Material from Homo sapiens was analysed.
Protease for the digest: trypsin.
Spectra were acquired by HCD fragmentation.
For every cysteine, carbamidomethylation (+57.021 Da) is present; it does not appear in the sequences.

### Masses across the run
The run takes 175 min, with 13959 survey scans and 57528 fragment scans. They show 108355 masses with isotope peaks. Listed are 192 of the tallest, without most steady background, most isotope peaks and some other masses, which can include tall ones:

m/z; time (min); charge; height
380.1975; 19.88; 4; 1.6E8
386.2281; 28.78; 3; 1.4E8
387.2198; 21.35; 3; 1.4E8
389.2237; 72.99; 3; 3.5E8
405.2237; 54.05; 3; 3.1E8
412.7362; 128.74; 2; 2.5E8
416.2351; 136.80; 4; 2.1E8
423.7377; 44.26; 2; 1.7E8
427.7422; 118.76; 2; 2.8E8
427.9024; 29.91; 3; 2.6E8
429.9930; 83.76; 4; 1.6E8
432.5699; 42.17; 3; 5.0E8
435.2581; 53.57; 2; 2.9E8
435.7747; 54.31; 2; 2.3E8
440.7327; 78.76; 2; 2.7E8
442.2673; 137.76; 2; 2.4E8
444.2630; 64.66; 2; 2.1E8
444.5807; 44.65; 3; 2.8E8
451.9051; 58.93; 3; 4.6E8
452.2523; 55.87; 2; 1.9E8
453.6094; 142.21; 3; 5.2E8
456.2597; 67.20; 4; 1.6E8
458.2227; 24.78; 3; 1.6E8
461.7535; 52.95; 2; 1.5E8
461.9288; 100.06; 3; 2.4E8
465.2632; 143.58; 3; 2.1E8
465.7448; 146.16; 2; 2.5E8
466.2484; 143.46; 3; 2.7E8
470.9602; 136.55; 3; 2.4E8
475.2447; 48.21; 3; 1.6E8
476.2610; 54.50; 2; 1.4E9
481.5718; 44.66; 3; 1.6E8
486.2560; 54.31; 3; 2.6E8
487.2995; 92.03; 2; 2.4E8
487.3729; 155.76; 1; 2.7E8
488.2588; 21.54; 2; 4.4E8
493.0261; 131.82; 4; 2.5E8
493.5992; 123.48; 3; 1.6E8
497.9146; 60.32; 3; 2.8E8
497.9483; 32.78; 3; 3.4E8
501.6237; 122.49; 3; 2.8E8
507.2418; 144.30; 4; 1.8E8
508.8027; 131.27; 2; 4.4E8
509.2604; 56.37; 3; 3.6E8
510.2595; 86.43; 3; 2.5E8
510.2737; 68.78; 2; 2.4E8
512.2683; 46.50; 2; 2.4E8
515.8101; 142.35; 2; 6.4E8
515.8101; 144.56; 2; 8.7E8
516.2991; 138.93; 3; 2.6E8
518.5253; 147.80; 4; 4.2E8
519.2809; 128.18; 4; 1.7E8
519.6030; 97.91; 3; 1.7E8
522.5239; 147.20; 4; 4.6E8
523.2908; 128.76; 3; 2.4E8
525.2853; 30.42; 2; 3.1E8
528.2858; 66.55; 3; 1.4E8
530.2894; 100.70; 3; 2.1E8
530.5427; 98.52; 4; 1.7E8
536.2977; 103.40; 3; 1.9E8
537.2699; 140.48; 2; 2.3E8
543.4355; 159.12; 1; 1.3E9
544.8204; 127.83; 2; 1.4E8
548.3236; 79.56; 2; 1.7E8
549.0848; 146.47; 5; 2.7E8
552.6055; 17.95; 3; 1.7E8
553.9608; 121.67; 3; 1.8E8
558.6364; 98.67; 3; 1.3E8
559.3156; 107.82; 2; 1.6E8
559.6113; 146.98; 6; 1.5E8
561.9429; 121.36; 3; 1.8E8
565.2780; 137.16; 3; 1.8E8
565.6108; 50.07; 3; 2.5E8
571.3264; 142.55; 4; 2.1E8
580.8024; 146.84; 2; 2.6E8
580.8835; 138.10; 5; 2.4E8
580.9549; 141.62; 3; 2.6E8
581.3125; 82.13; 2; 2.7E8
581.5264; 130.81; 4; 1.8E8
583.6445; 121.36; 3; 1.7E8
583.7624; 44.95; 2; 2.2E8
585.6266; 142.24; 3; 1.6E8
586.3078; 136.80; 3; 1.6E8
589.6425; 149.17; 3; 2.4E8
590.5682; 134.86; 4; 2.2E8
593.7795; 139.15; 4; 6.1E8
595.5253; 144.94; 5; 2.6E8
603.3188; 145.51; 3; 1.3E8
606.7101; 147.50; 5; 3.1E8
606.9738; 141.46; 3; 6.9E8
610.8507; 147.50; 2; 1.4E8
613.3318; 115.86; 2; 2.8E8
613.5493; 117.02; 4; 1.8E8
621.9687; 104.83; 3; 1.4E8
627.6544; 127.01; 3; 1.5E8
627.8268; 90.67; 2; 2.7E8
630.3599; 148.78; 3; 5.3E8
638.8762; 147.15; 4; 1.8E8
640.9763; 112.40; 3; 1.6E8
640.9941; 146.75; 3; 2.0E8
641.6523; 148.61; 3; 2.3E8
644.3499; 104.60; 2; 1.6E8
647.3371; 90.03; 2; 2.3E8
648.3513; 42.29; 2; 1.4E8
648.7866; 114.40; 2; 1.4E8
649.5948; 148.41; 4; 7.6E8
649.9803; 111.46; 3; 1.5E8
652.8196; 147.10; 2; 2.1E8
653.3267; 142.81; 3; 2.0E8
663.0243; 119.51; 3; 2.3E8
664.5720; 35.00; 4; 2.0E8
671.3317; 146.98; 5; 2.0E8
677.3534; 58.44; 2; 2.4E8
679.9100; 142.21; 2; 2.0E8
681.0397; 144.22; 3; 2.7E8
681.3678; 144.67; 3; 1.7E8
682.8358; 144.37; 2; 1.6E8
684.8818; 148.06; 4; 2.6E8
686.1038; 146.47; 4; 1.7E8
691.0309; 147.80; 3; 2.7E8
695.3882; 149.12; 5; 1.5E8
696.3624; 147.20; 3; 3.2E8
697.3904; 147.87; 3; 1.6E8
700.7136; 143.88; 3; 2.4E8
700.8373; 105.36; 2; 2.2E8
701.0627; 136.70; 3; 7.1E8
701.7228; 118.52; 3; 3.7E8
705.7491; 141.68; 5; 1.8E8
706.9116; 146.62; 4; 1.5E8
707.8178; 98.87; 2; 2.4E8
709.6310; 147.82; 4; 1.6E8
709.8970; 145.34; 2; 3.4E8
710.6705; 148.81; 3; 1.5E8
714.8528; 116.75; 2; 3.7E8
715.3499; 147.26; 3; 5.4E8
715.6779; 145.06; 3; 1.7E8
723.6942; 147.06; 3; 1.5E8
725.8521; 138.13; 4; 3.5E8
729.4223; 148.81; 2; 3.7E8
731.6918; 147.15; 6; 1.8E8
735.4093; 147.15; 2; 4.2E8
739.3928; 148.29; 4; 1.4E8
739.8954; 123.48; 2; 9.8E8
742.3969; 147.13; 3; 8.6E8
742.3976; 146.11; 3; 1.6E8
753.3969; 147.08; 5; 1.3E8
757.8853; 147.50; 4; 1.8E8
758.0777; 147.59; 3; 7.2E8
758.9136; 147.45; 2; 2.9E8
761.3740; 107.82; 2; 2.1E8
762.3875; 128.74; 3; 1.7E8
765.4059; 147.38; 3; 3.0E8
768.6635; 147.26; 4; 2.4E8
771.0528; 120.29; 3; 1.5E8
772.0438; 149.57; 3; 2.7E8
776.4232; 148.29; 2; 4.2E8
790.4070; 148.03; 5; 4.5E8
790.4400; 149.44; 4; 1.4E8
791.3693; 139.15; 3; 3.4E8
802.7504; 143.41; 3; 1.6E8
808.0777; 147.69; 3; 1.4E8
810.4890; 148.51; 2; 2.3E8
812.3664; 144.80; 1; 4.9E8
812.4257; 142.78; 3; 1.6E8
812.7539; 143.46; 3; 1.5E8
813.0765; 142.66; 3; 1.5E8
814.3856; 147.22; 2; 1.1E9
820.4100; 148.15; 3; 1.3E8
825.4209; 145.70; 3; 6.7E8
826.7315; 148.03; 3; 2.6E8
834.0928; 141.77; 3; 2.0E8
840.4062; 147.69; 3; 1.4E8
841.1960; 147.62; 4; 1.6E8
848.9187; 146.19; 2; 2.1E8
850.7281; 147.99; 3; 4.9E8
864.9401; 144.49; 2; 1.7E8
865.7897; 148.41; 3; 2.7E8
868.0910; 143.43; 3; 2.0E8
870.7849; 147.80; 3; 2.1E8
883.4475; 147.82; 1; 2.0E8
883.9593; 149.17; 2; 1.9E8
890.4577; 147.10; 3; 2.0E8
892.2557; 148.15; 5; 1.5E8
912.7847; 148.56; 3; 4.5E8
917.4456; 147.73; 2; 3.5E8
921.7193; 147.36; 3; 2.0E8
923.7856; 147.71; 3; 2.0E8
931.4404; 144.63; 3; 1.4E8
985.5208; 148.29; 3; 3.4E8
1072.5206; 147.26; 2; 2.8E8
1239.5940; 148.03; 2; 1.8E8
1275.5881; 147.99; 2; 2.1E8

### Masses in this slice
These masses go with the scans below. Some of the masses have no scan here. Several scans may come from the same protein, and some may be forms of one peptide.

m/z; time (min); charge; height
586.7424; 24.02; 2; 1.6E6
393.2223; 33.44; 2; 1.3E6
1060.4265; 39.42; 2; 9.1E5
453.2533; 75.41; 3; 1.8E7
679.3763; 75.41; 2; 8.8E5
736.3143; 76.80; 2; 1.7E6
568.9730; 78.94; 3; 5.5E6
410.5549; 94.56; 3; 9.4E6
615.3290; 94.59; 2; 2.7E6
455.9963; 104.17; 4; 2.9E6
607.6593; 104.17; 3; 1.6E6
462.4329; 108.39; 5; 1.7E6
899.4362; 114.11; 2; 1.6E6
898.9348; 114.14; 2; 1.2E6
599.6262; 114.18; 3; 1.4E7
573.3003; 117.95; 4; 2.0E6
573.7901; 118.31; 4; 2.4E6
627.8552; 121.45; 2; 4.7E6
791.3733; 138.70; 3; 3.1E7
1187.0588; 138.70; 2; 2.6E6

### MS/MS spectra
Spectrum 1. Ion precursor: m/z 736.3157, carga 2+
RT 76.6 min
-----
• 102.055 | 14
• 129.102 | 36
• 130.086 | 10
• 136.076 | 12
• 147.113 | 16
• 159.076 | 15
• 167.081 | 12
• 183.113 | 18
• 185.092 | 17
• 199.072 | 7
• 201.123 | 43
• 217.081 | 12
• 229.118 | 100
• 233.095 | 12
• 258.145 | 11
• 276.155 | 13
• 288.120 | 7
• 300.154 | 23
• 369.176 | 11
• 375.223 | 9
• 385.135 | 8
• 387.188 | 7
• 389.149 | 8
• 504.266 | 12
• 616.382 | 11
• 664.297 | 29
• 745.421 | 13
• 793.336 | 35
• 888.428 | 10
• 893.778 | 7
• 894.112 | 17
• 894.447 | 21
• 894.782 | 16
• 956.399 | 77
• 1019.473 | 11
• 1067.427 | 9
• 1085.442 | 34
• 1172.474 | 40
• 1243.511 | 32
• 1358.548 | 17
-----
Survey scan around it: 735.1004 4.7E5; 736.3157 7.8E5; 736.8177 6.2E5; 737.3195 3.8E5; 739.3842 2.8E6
ID: LDASEYECEVEK
Estimated confidence: 0.99
Source protein: Band 4.1-like protein 1 (EPB41L1, Q9H4G0)
Ion assignments: 147.11: y1 | 276.16: y2 | 375.22: y3 | 504.27: y4 | 664.30: y5 | 793.34: y6 | 956.40: y7 | 1085.44: y8 | 1172.47: y9 | 1243.51: y10 | 1358.55: y11 | 229.12: b2 | 300.15: b3 | 387.19: b4 | 129.10: y1-H2O | 130.09: y1-NH3 | 258.15: y2-H2O | 1067.43: y8-H2O | 369.18: b4-H2O | 201.12: a2 | 159.08: AS internal | 199.07: SE-H2O internal | 217.08: SE internal | 288.12: ASE internal | 389.15: CEV internal | 102.06: E immonium | 136.08: Y immonium

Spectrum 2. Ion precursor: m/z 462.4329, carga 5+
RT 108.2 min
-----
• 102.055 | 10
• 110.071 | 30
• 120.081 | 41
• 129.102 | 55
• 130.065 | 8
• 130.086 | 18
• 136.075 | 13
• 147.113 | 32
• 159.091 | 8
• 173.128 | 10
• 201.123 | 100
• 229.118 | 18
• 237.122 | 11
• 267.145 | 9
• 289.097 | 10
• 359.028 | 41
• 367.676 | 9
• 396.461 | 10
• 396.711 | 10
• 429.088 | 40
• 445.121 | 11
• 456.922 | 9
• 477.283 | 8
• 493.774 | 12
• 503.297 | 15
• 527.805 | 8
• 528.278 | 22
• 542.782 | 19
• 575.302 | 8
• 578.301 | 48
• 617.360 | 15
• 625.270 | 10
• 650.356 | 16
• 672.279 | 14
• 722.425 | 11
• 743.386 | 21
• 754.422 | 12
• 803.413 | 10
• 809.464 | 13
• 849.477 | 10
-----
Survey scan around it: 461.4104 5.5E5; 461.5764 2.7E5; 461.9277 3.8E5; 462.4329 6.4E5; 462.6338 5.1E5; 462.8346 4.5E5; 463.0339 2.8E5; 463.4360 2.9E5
ID: TYRGM[+15.9949]TPGEAEIHFLENAKK
Estimated confidence: 0.90
Source protein: Band 4.1-like protein 1 (EPB41L1, Q9H4G0)
Ion assignments: 147.11: y1 | 849.48: y7 | 493.77: y8^2 | 650.36: y11^2 | 743.39: y13^2 | 528.28: y14^3 | 625.27: b5 | 129.10: y1-H2O | 130.09: y1-NH3 | 237.12: a2 | 102.06: E immonium | 110.07: H immonium | 120.08: F immonium | 136.08: Y immonium

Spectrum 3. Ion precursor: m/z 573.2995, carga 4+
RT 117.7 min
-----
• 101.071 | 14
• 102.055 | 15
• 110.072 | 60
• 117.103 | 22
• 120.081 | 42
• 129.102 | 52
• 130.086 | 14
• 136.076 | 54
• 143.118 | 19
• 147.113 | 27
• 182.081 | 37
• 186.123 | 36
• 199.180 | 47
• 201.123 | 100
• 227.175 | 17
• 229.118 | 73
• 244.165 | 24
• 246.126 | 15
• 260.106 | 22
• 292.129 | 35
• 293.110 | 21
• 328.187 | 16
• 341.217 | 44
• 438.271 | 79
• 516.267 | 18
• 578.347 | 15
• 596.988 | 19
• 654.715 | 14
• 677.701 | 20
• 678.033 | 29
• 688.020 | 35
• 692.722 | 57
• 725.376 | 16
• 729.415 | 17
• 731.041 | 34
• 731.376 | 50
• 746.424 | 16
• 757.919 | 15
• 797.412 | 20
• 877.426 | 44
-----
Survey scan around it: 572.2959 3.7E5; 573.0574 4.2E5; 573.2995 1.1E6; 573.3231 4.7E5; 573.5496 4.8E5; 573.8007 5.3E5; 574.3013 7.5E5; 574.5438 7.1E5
ID: VCIEHHTFFRLVSPEPPPK
Estimated confidence: 0.90
Source protein: Band 4.1-like protein 1 (EPB41L1, Q9H4G0)
Ion assignments: 147.11: y1 | 244.17: y2 | 341.22: y3 | 438.27: y4 | 757.92: y13^2 | 596.99: y15^3 | 677.70: y17^3 | 731.04: y18^3 | 260.11: b2 | 129.10: y1-H2O | 130.09: y1-NH3 | 102.06: E immonium | 110.07: H immonium | 120.08: F immonium | 678.03: y17^3 iso1 | 731.38: y18^3 iso1

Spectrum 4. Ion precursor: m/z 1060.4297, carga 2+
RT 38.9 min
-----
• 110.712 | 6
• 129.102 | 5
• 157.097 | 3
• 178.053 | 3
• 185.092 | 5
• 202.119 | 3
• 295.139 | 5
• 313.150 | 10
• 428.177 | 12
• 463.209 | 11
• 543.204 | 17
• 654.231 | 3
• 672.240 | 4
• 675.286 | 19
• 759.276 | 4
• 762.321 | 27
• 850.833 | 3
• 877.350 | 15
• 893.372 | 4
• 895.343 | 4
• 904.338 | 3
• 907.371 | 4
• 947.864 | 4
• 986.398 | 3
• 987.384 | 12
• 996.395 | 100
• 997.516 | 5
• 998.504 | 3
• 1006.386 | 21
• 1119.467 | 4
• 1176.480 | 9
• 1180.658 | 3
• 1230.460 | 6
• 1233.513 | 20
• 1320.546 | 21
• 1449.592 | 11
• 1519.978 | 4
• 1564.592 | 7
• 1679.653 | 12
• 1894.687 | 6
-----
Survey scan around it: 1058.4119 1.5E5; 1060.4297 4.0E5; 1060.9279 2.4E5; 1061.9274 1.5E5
ID: GAPSQDDESGGIEDSPDRGAC
Estimated confidence: 0.99
Source protein: Band 4.1-like protein 1 (EPB41L1, Q9H4G0)
Ion assignments: 463.21: y4 | 675.29: y6 | 762.32: y7 | 877.35: y8 | 1006.39: y9 | 1119.47: y10 | 1176.48: y11 | 1233.51: y12 | 1320.55: y13 | 1449.59: y14 | 1564.59: y15 | 1679.65: y16 | 904.34: y17^2 | 947.86: y18^2 | 996.40: y19^2 | 313.15: b4 | 907.37: b18^2 | 895.34: y17-H2O^2 | 987.38: y19-H2O^2 | 295.14: b4-H2O | 654.23: b7-NH3 | 157.10: PS-CO internal | 185.09: PS internal | 428.18: PSQD internal | 543.20: PSQDD internal

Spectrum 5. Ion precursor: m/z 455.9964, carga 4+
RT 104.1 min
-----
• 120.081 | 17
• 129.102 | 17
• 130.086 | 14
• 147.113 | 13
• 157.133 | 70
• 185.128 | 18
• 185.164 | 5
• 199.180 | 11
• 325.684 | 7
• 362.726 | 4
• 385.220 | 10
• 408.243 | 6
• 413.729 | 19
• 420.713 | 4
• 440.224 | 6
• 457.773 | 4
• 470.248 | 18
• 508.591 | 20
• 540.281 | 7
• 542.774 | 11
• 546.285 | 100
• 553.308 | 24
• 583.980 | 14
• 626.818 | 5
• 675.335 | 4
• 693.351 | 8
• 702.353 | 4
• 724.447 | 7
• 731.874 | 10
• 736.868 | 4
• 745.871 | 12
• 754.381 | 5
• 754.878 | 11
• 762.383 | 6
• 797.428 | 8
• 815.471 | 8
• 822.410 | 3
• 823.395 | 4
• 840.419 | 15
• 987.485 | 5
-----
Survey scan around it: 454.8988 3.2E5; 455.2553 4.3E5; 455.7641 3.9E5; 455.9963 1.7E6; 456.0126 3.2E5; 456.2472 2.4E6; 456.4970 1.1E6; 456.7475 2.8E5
ID: ALIDRPAPFFERSSSK
Estimated confidence: 0.99
Source protein: Band 4.1-like protein 1 (EPB41L1, Q9H4G0)
Ion assignments: 147.11: y1 | 693.35: y6 | 840.42: y7 | 420.71: y7^2 | 987.49: y8 | 542.77: y9^2 | 626.82: y11^2 | 470.25: y12^3 | 762.38: y13^2 | 508.59: y13^3 | 546.29: y14^3 | 583.98: y15^3 | 185.13: b2 | 129.10: y1-H2O | 130.09: y1-NH3 | 675.34: y6-H2O | 822.41: y7-H2O | 823.40: y7-NH3 | 157.13: a2 | 385.22: IDR internal | 440.22: DRPA internal | 120.08: F immonium

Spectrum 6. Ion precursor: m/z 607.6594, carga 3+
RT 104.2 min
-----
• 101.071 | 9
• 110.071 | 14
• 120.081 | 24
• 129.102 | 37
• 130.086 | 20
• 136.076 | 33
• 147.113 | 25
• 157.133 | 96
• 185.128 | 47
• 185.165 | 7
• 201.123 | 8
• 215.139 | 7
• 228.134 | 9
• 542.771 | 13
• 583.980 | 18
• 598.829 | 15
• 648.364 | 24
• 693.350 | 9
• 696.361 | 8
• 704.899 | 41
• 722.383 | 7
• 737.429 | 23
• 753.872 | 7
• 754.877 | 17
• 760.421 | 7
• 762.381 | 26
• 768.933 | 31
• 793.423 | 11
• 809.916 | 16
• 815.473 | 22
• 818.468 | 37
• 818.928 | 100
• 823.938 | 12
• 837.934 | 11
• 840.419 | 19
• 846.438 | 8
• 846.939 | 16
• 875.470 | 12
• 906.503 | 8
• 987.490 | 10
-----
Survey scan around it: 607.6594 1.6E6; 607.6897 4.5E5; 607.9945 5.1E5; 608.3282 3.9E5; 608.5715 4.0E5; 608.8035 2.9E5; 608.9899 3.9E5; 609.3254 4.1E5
Same neutral mass as scan 5, in a different charge state and at about the same time. Shared peaks include that scan's b2, y1, y6, y7, y8, y9^2, y13^2 and y15^3.
ID: ALIDRPAPFFERSSSK
Estimated confidence: 0.99
Source protein: Band 4.1-like protein 1 (EPB41L1, Q9H4G0)
Ion assignments: 147.11: y1 | 693.35: y6 | 840.42: y7 | 987.49: y8 | 542.77: y9^2 | 762.38: y13^2 | 818.93: y14^2 | 875.47: y15^2 | 583.98: y15^3 | 185.13: b2 | 737.43: b7 | 837.93: b15^2 | 129.10: y1-H2O | 130.09: y1-NH3 | 696.36: y12-NH3^2 | 753.87: y13-NH3^2 | 809.92: y14-H2O^2 | 157.13: a2 | 120.08: F immonium

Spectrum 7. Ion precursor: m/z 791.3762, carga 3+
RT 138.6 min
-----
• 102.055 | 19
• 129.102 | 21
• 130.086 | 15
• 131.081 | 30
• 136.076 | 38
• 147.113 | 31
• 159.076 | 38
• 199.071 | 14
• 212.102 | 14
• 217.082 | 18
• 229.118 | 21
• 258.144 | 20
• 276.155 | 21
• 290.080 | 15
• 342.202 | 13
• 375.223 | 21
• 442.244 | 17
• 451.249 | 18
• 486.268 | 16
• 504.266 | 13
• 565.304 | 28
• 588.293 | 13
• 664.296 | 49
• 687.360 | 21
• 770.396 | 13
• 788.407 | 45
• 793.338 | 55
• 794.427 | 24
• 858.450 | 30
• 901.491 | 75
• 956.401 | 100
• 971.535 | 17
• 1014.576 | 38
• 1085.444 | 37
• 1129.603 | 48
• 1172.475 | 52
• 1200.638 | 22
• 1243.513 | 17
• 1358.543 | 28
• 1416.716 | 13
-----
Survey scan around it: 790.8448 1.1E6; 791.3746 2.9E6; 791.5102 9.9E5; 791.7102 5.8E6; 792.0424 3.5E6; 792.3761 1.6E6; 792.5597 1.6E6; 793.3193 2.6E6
Compared with scan 1, the neutral mass is about 900.49 Da heavier. Recurring here: scan 1's y4, y5, y6, y7, y8, y9, y10 and y11. Shifted by that mass: scan 1's b2 to 1129.60 (b10 here), b3 to 1200.64 (b11 here).
ID: SAICRVTLLDASEYECEVEK
Estimated confidence: 0.99
Source protein: Band 4.1-like protein 1 (EPB41L1, Q9H4G0)
Ion assignments: 147.11: y1 | 276.16: y2 | 375.22: y3 | 504.27: y4 | 664.30: y5 | 793.34: y6 | 956.40: y7 | 1085.44: y8 | 1172.48: y9 | 1243.51: y10 | 1358.54: y11 | 159.08: b2 | 588.29: b5 | 687.36: b6 | 788.41: b7 | 901.49: b8 | 451.25: b8^2 | 1014.58: b9 | 1129.60: b10 | 565.30: b10^2 | 1200.64: b11 | 1416.72: b13 | 129.10: y1-H2O | 130.09: y1-NH3 | 258.14: y2-H2O | 770.40: b7-H2O | 442.24: b8-H2O^2 | 131.08: a2 | 199.07: SE-H2O internal | 217.08: SE internal | 229.12: LD internal | 290.08: EC internal | 342.20: LLD internal | 102.06: E immonium | 136.08: Y immonium

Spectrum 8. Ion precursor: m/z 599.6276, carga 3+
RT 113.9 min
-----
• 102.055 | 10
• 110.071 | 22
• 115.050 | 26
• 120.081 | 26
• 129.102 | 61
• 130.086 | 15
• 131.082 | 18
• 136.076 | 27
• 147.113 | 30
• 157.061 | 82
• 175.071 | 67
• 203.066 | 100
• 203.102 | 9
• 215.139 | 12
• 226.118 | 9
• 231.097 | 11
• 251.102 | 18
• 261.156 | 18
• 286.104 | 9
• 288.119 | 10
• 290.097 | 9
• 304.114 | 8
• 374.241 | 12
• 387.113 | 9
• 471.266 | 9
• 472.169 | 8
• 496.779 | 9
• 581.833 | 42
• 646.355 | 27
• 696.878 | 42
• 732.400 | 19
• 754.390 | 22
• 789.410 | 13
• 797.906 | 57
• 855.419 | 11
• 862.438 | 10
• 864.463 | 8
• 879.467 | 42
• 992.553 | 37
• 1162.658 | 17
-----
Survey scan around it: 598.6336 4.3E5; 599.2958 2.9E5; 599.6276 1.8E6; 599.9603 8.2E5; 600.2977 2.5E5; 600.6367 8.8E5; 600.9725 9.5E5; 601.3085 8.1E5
ID: SDSDTEGLLFSRDLNK
Estimated confidence: 0.99
Source protein: Band 4.1-like protein 1 (EPB41L1, Q9H4G0)
Ion assignments: 147.11: y1 | 261.16: y2 | 131.08: y2^2 | 374.24: y3 | 732.40: y6 | 879.47: y7 | 992.55: y8 | 496.78: y8^2 | 1162.66: y10 | 581.83: y10^2 | 646.36: y11^2 | 696.88: y12^2 | 754.39: y13^2 | 797.91: y14^2 | 855.42: y15^2 | 203.07: b2 | 290.10: b3 | 129.10: y1-H2O | 130.09: y1-NH3 | 862.44: y7-NH3 | 387.11: b4-H2O | 175.07: a2 | 203.10: TE-CO internal | 231.10: TE internal | 286.10: SDT-H2O internal | 288.12: TEG internal | 304.11: SDT internal | 102.06: E immonium | 120.08: F immonium

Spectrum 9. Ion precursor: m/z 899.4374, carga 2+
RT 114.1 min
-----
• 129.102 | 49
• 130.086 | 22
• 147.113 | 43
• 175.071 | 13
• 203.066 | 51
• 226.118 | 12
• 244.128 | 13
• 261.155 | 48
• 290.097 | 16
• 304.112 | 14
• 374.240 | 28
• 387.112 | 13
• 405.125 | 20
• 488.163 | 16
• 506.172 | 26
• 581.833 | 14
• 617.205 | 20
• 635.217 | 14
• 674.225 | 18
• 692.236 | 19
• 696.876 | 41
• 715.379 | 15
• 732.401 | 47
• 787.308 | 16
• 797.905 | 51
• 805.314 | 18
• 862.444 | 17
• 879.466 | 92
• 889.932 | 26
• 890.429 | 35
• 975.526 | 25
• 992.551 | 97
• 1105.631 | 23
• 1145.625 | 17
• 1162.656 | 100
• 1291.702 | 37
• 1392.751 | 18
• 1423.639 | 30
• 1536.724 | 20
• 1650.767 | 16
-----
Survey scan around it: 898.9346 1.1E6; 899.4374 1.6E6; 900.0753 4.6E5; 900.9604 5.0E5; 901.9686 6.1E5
ID: SDSDTEGLLFSRDLNK at M+1
Estimated confidence: 0.99
Source protein: Band 4.1-like protein 1 (EPB41L1, Q9H4G0)
Ion assignments: 147.11: y1 | 261.16: y2 | 374.24: y3 | 732.40: y6 | 879.47: y7 | 992.55: y8 | 1105.63: y9 | 1162.66: y10 | 581.83: y10^2 | 1291.70: y11 | 1392.75: y12 | 696.88: y12^2 | 797.91: y14^2 | 203.07: b2 | 290.10: b3 | 405.13: b4 | 506.17: b5 | 635.22: b6 | 692.24: b7 | 805.31: b8 | 1423.64: b13 | 1536.72: b14 | 1650.77: b15 | 129.10: y1-H2O | 130.09: y1-NH3 | 244.13: y2-NH3 | 715.38: y6-NH3 | 862.44: y7-NH3 | 975.53: y8-NH3 | 1145.63: y10-NH3 | 387.11: b4-H2O | 488.16: b5-H2O | 617.21: b6-H2O | 674.23: b7-H2O | 787.31: b8-H2O | 175.07: a2 | 889.93: precursor-H2O^2 | 890.43: precursor-NH3^2 | 304.11: SDT internal

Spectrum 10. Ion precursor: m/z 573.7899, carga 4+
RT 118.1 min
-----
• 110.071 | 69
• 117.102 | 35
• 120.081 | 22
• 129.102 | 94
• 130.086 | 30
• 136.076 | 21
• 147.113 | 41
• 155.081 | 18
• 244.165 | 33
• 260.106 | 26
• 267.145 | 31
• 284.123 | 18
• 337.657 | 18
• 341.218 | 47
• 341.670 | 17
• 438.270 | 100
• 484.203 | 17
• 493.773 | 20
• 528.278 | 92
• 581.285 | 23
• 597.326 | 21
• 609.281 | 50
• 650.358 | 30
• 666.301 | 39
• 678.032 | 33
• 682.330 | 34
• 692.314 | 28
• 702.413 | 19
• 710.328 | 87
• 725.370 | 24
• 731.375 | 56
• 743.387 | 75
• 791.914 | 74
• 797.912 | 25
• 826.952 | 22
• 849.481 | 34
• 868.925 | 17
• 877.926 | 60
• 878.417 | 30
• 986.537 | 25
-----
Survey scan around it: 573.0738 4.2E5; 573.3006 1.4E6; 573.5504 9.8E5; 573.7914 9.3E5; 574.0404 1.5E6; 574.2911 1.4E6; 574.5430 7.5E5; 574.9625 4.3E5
Against scan 2, the neutral mass is about 16.00 Da lighter. Recurring here: that scan's y1, y7, y8^2, y11^2, y13^2 and y14^3. Shifted by that mass: scan 2's b5 to 609.28.
ID: TYRGMTPGEAEIHFLENAKK
Estimated confidence: 0.90
Source protein: Band 4.1-like protein 1 (EPB41L1, Q9H4G0)
Ion assignments: 147.11: y1 | 702.41: y6 | 849.48: y7 | 986.54: y8 | 493.77: y8^2 | 650.36: y11^2 | 743.39: y13^2 | 791.91: y14^2 | 528.28: y14^3 | 609.28: b5 | 710.33: b6 | 129.10: y1-H2O | 130.09: y1-NH3 | 692.31: b6-H2O | 581.29: a5 | 682.33: a6 | 155.08: PG internal | 284.12: PGE internal | 484.20: PGEAE internal | 110.07: H immonium | 120.08: F immonium | 136.08: Y immonium

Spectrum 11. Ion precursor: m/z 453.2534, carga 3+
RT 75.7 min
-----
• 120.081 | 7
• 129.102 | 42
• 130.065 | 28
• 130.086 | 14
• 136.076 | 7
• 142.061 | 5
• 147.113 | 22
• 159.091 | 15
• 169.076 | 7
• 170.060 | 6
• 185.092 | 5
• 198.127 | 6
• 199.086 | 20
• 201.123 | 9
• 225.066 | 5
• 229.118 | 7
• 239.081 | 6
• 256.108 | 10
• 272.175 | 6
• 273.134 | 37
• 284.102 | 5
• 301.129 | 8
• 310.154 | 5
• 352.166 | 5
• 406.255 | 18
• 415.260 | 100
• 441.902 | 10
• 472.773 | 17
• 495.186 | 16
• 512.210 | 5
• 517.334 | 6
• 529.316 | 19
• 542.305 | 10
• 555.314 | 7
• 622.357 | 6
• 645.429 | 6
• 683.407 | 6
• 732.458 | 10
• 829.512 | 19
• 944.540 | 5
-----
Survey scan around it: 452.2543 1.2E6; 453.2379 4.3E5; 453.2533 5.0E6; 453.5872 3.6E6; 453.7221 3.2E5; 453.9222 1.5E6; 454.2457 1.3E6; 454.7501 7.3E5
ID: NWLDPSKEIKK
Estimated confidence: 0.99
Source protein: Band 4.1-like protein 1 (EPB41L1, Q9H4G0)
Ion assignments: 147.11: y1 | 517.33: y4 | 645.43: y5 | 732.46: y6 | 829.51: y7 | 415.26: y7^2 | 944.54: y8 | 472.77: y8^2 | 529.32: y9^2 | 622.36: y10^2 | 301.13: b2 | 129.10: y1-H2O | 130.09: y1-NH3 | 406.26: y7-H2O^2 | 284.10: b2-NH3 | 512.21: b4-NH3 | 273.13: a2 | 185.09: PS internal | 201.12: LD-CO internal | 229.12: LD internal | 555.31: PSKEI internal | 683.41: PSKEIK internal | 159.09: W immonium

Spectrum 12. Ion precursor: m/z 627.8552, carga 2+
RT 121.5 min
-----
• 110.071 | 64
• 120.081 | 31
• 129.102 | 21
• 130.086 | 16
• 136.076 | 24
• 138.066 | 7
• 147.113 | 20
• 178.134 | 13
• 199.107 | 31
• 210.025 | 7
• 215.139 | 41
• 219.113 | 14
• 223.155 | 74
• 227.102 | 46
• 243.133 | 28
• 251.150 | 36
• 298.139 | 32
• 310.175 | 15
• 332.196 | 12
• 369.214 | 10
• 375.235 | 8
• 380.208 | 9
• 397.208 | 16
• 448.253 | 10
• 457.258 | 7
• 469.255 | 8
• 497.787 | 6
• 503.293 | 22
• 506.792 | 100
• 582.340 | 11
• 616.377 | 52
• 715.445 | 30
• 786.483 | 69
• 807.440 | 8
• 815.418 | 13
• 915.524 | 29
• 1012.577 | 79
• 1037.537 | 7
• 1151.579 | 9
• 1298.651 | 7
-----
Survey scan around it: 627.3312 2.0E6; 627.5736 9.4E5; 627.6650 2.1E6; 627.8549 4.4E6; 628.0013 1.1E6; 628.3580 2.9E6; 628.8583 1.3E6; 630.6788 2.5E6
ID: IEPEAVLQTRV
Estimated confidence: 0.99
Source protein: Band 4.1-like protein 1 (EPB41L1, Q9H4G0)
Ion assignments: 375.24: y3 | 503.29: y4 | 616.38: y5 | 715.45: y6 | 786.48: y7 | 915.52: y8 | 1012.58: y9 | 506.79: y9^2 | 243.13: b2 | 497.79: y9-H2O^2 | 215.14: a2 | 199.11: EP-CO internal | 227.10: EP internal | 298.14: PEA internal | 397.21: PEAV internal

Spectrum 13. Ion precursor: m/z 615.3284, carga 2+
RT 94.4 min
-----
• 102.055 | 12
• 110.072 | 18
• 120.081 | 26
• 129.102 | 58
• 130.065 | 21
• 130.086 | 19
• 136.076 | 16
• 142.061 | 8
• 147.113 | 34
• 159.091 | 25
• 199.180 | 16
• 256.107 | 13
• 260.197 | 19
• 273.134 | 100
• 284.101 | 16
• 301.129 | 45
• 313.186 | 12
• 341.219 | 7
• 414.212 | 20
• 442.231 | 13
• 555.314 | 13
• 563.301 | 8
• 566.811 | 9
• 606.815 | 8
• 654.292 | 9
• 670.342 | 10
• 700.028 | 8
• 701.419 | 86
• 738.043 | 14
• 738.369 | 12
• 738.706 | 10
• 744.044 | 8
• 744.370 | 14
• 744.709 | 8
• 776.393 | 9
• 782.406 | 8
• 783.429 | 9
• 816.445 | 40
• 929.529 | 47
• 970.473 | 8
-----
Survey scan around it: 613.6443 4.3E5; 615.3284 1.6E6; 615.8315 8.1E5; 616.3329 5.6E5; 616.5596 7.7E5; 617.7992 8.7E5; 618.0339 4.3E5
Relative to scan 11, the neutral mass is about 128.10 Da lighter. Shared peaks include scan 11's b2 and y1. Moved by the same mass: that scan's y7 to 701.42 (y6 here), y8 to 816.45 (y7 here).
ID: NWLDPSKEIK
Estimated confidence: 0.99
Source protein: Band 4.1-like protein 1 (EPB41L1, Q9H4G0)
Ion assignments: 147.11: y1 | 260.20: y2 | 701.42: y6 | 816.45: y7 | 929.53: y8 | 301.13: b2 | 414.21: b3 | 129.10: y1-H2O | 130.09: y1-NH3 | 284.10: b2-NH3 | 273.13: a2 | 606.82: precursor-NH3^2 | 313.19: PSK internal | 442.23: PSKE internal | 555.31: PSKEI internal | 102.06: E immonium | 159.09: W immonium

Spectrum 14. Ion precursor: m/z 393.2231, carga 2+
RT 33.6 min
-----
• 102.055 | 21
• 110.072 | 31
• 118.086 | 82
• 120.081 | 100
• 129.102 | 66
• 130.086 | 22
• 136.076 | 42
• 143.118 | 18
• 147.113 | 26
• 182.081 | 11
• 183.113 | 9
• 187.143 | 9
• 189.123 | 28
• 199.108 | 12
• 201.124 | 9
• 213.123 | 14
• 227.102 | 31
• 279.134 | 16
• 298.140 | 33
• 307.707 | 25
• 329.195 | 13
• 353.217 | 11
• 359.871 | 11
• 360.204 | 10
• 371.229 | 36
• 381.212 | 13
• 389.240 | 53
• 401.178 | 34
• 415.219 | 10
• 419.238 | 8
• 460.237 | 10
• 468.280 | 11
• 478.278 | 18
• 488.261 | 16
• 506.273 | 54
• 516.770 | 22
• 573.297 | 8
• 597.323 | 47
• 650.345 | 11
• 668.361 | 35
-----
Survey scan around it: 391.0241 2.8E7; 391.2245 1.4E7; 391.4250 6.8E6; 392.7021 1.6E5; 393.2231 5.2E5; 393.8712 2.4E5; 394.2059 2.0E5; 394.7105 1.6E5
ID: KIEPEAV
Estimated confidence: 0.90
Source protein: Band 4.1-like protein 1 (EPB41L1, Q9H4G0)
Ion assignments: 118.09: y1 | 189.12: y2 | 415.22: y4 | 371.23: b3 | 468.28: b4 | 597.32: b5 | 668.36: b6 | 353.22: b3-H2O | 650.35: b6-H2O | 298.14: PEA internal | 102.06: E immonium

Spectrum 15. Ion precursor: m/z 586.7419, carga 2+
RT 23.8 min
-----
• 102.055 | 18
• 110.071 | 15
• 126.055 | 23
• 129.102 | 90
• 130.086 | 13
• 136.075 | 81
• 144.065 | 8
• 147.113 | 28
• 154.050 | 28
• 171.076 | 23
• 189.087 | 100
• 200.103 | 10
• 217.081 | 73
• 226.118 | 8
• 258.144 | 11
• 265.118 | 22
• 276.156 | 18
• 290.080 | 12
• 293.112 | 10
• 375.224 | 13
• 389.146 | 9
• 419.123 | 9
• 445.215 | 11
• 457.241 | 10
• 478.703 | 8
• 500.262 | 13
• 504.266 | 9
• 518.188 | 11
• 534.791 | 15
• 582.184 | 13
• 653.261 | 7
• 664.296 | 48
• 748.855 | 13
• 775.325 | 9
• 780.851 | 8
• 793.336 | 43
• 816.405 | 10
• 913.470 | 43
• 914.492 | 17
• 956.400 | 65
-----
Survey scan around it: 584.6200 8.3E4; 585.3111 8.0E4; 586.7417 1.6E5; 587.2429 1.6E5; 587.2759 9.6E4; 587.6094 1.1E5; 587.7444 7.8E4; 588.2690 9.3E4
Relative to scan 1, the neutral mass is about 299.15 Da lighter. Shared peaks include scan 1's y1, y2, y3, y4, y5, y6 and y7.
ID: SEYECEVEK
Estimated confidence: 0.99
Source protein: Band 4.1-like protein 1 (EPB41L1, Q9H4G0)
Ion assignments: 147.11: y1 | 276.16: y2 | 375.22: y3 | 504.27: y4 | 664.30: y5 | 793.34: y6 | 956.40: y7 | 478.70: y7^2 | 217.08: b2 | 129.10: y1-H2O | 130.09: y1-NH3 | 258.14: y2-H2O | 775.33: y6-H2O | 189.09: a2 | 265.12: EY-CO internal | 290.08: EC internal | 293.11: EY internal | 389.15: CEV internal | 419.12: ECE internal | 518.19: ECEV internal | 582.18: EYEC internal | 102.06: E immonium | 136.08: Y immonium

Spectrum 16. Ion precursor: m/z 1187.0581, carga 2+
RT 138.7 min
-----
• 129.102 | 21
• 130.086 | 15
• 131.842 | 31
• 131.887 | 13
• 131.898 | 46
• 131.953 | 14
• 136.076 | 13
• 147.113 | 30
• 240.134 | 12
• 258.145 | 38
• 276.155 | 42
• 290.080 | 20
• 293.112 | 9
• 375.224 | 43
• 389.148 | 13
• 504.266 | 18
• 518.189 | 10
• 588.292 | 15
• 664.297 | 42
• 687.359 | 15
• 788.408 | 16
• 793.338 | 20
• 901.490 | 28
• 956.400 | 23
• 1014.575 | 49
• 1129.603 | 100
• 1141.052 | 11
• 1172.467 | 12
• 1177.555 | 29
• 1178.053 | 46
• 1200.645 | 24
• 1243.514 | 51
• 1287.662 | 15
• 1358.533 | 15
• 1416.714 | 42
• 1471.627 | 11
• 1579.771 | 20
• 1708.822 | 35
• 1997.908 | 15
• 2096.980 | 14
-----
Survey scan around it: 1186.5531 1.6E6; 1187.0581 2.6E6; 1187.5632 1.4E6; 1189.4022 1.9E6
ID: SAICRVTLLDASEYECEVEK at M+1
Estimated confidence: 0.99
Source protein: Band 4.1-like protein 1 (EPB41L1, Q9H4G0)
Ion assignments: 147.11: y1 | 276.16: y2 | 375.22: y3 | 504.27: y4 | 664.30: y5 | 793.34: y6 | 956.40: y7 | 1172.47: y9 | 1243.51: y10 | 1358.53: y11 | 1471.63: y12 | 588.29: b5 | 687.36: b6 | 788.41: b7 | 901.49: b8 | 1014.58: b9 | 1129.60: b10 | 1200.65: b11 | 1287.66: b12 | 1416.71: b13 | 1579.77: b14 | 1708.82: b15 | 1997.91: b17 | 129.10: y1-H2O | 130.09: y1-NH3 | 258.15: y2-H2O | 1177.56: precursor-H2O^2 | 1178.05: precursor-NH3^2 | 290.08: EC internal | 293.11: EY internal | 389.15: CEV internal | 518.19: ECEV internal | 136.08: Y immonium

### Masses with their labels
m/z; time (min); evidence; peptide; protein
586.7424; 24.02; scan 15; SEYECEVEK; EPB41L1
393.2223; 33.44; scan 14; KIEPEAV; EPB41L1
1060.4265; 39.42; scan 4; GAPSQDDESGGIEDSPDRGAC; EPB41L1
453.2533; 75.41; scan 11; NWLDPSKEIKK; EPB41L1
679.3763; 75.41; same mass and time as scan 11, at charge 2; NWLDPSKEIKK; EPB41L1
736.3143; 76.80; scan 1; LDASEYECEVEK; EPB41L1
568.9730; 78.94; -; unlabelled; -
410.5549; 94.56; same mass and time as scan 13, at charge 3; NWLDPSKEIK; EPB41L1
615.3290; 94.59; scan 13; NWLDPSKEIK; EPB41L1
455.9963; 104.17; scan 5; ALIDRPAPFFERSSSK; EPB41L1
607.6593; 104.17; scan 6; ALIDRPAPFFERSSSK; EPB41L1
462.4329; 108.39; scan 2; TYRGM[+15.9949]TPGEAEIHFLENAKK; EPB41L1
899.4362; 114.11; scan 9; SDSDTEGLLFSRDLNK at M+1; EPB41L1
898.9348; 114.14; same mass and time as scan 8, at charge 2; SDSDTEGLLFSRDLNK; EPB41L1
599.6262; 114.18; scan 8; SDSDTEGLLFSRDLNK; EPB41L1
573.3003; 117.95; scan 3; VCIEHHTFFRLVSPEPPPK; EPB41L1
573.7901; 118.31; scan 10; TYRGMTPGEAEIHFLENAKK; EPB41L1
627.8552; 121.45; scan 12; IEPEAVLQTRV; EPB41L1
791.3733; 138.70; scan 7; SAICRVTLLDASEYECEVEK; EPB41L1
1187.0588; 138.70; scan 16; SAICRVTLLDASEYECEVEK at M+1; EPB41L1

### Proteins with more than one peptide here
- Scans 1, 2, 3, 4, 5, 6, 7, 8, 9, 10, 11, 12, 13, 14, 15 and 16: 12 peptides of Band 4.1-like protein 1 (EPB41L1, Q9H4G0). These scans cover residues 96-115, 150-160, 260-279, 366-384, 408-423, 648-684 and 710-721 of its 881 residues.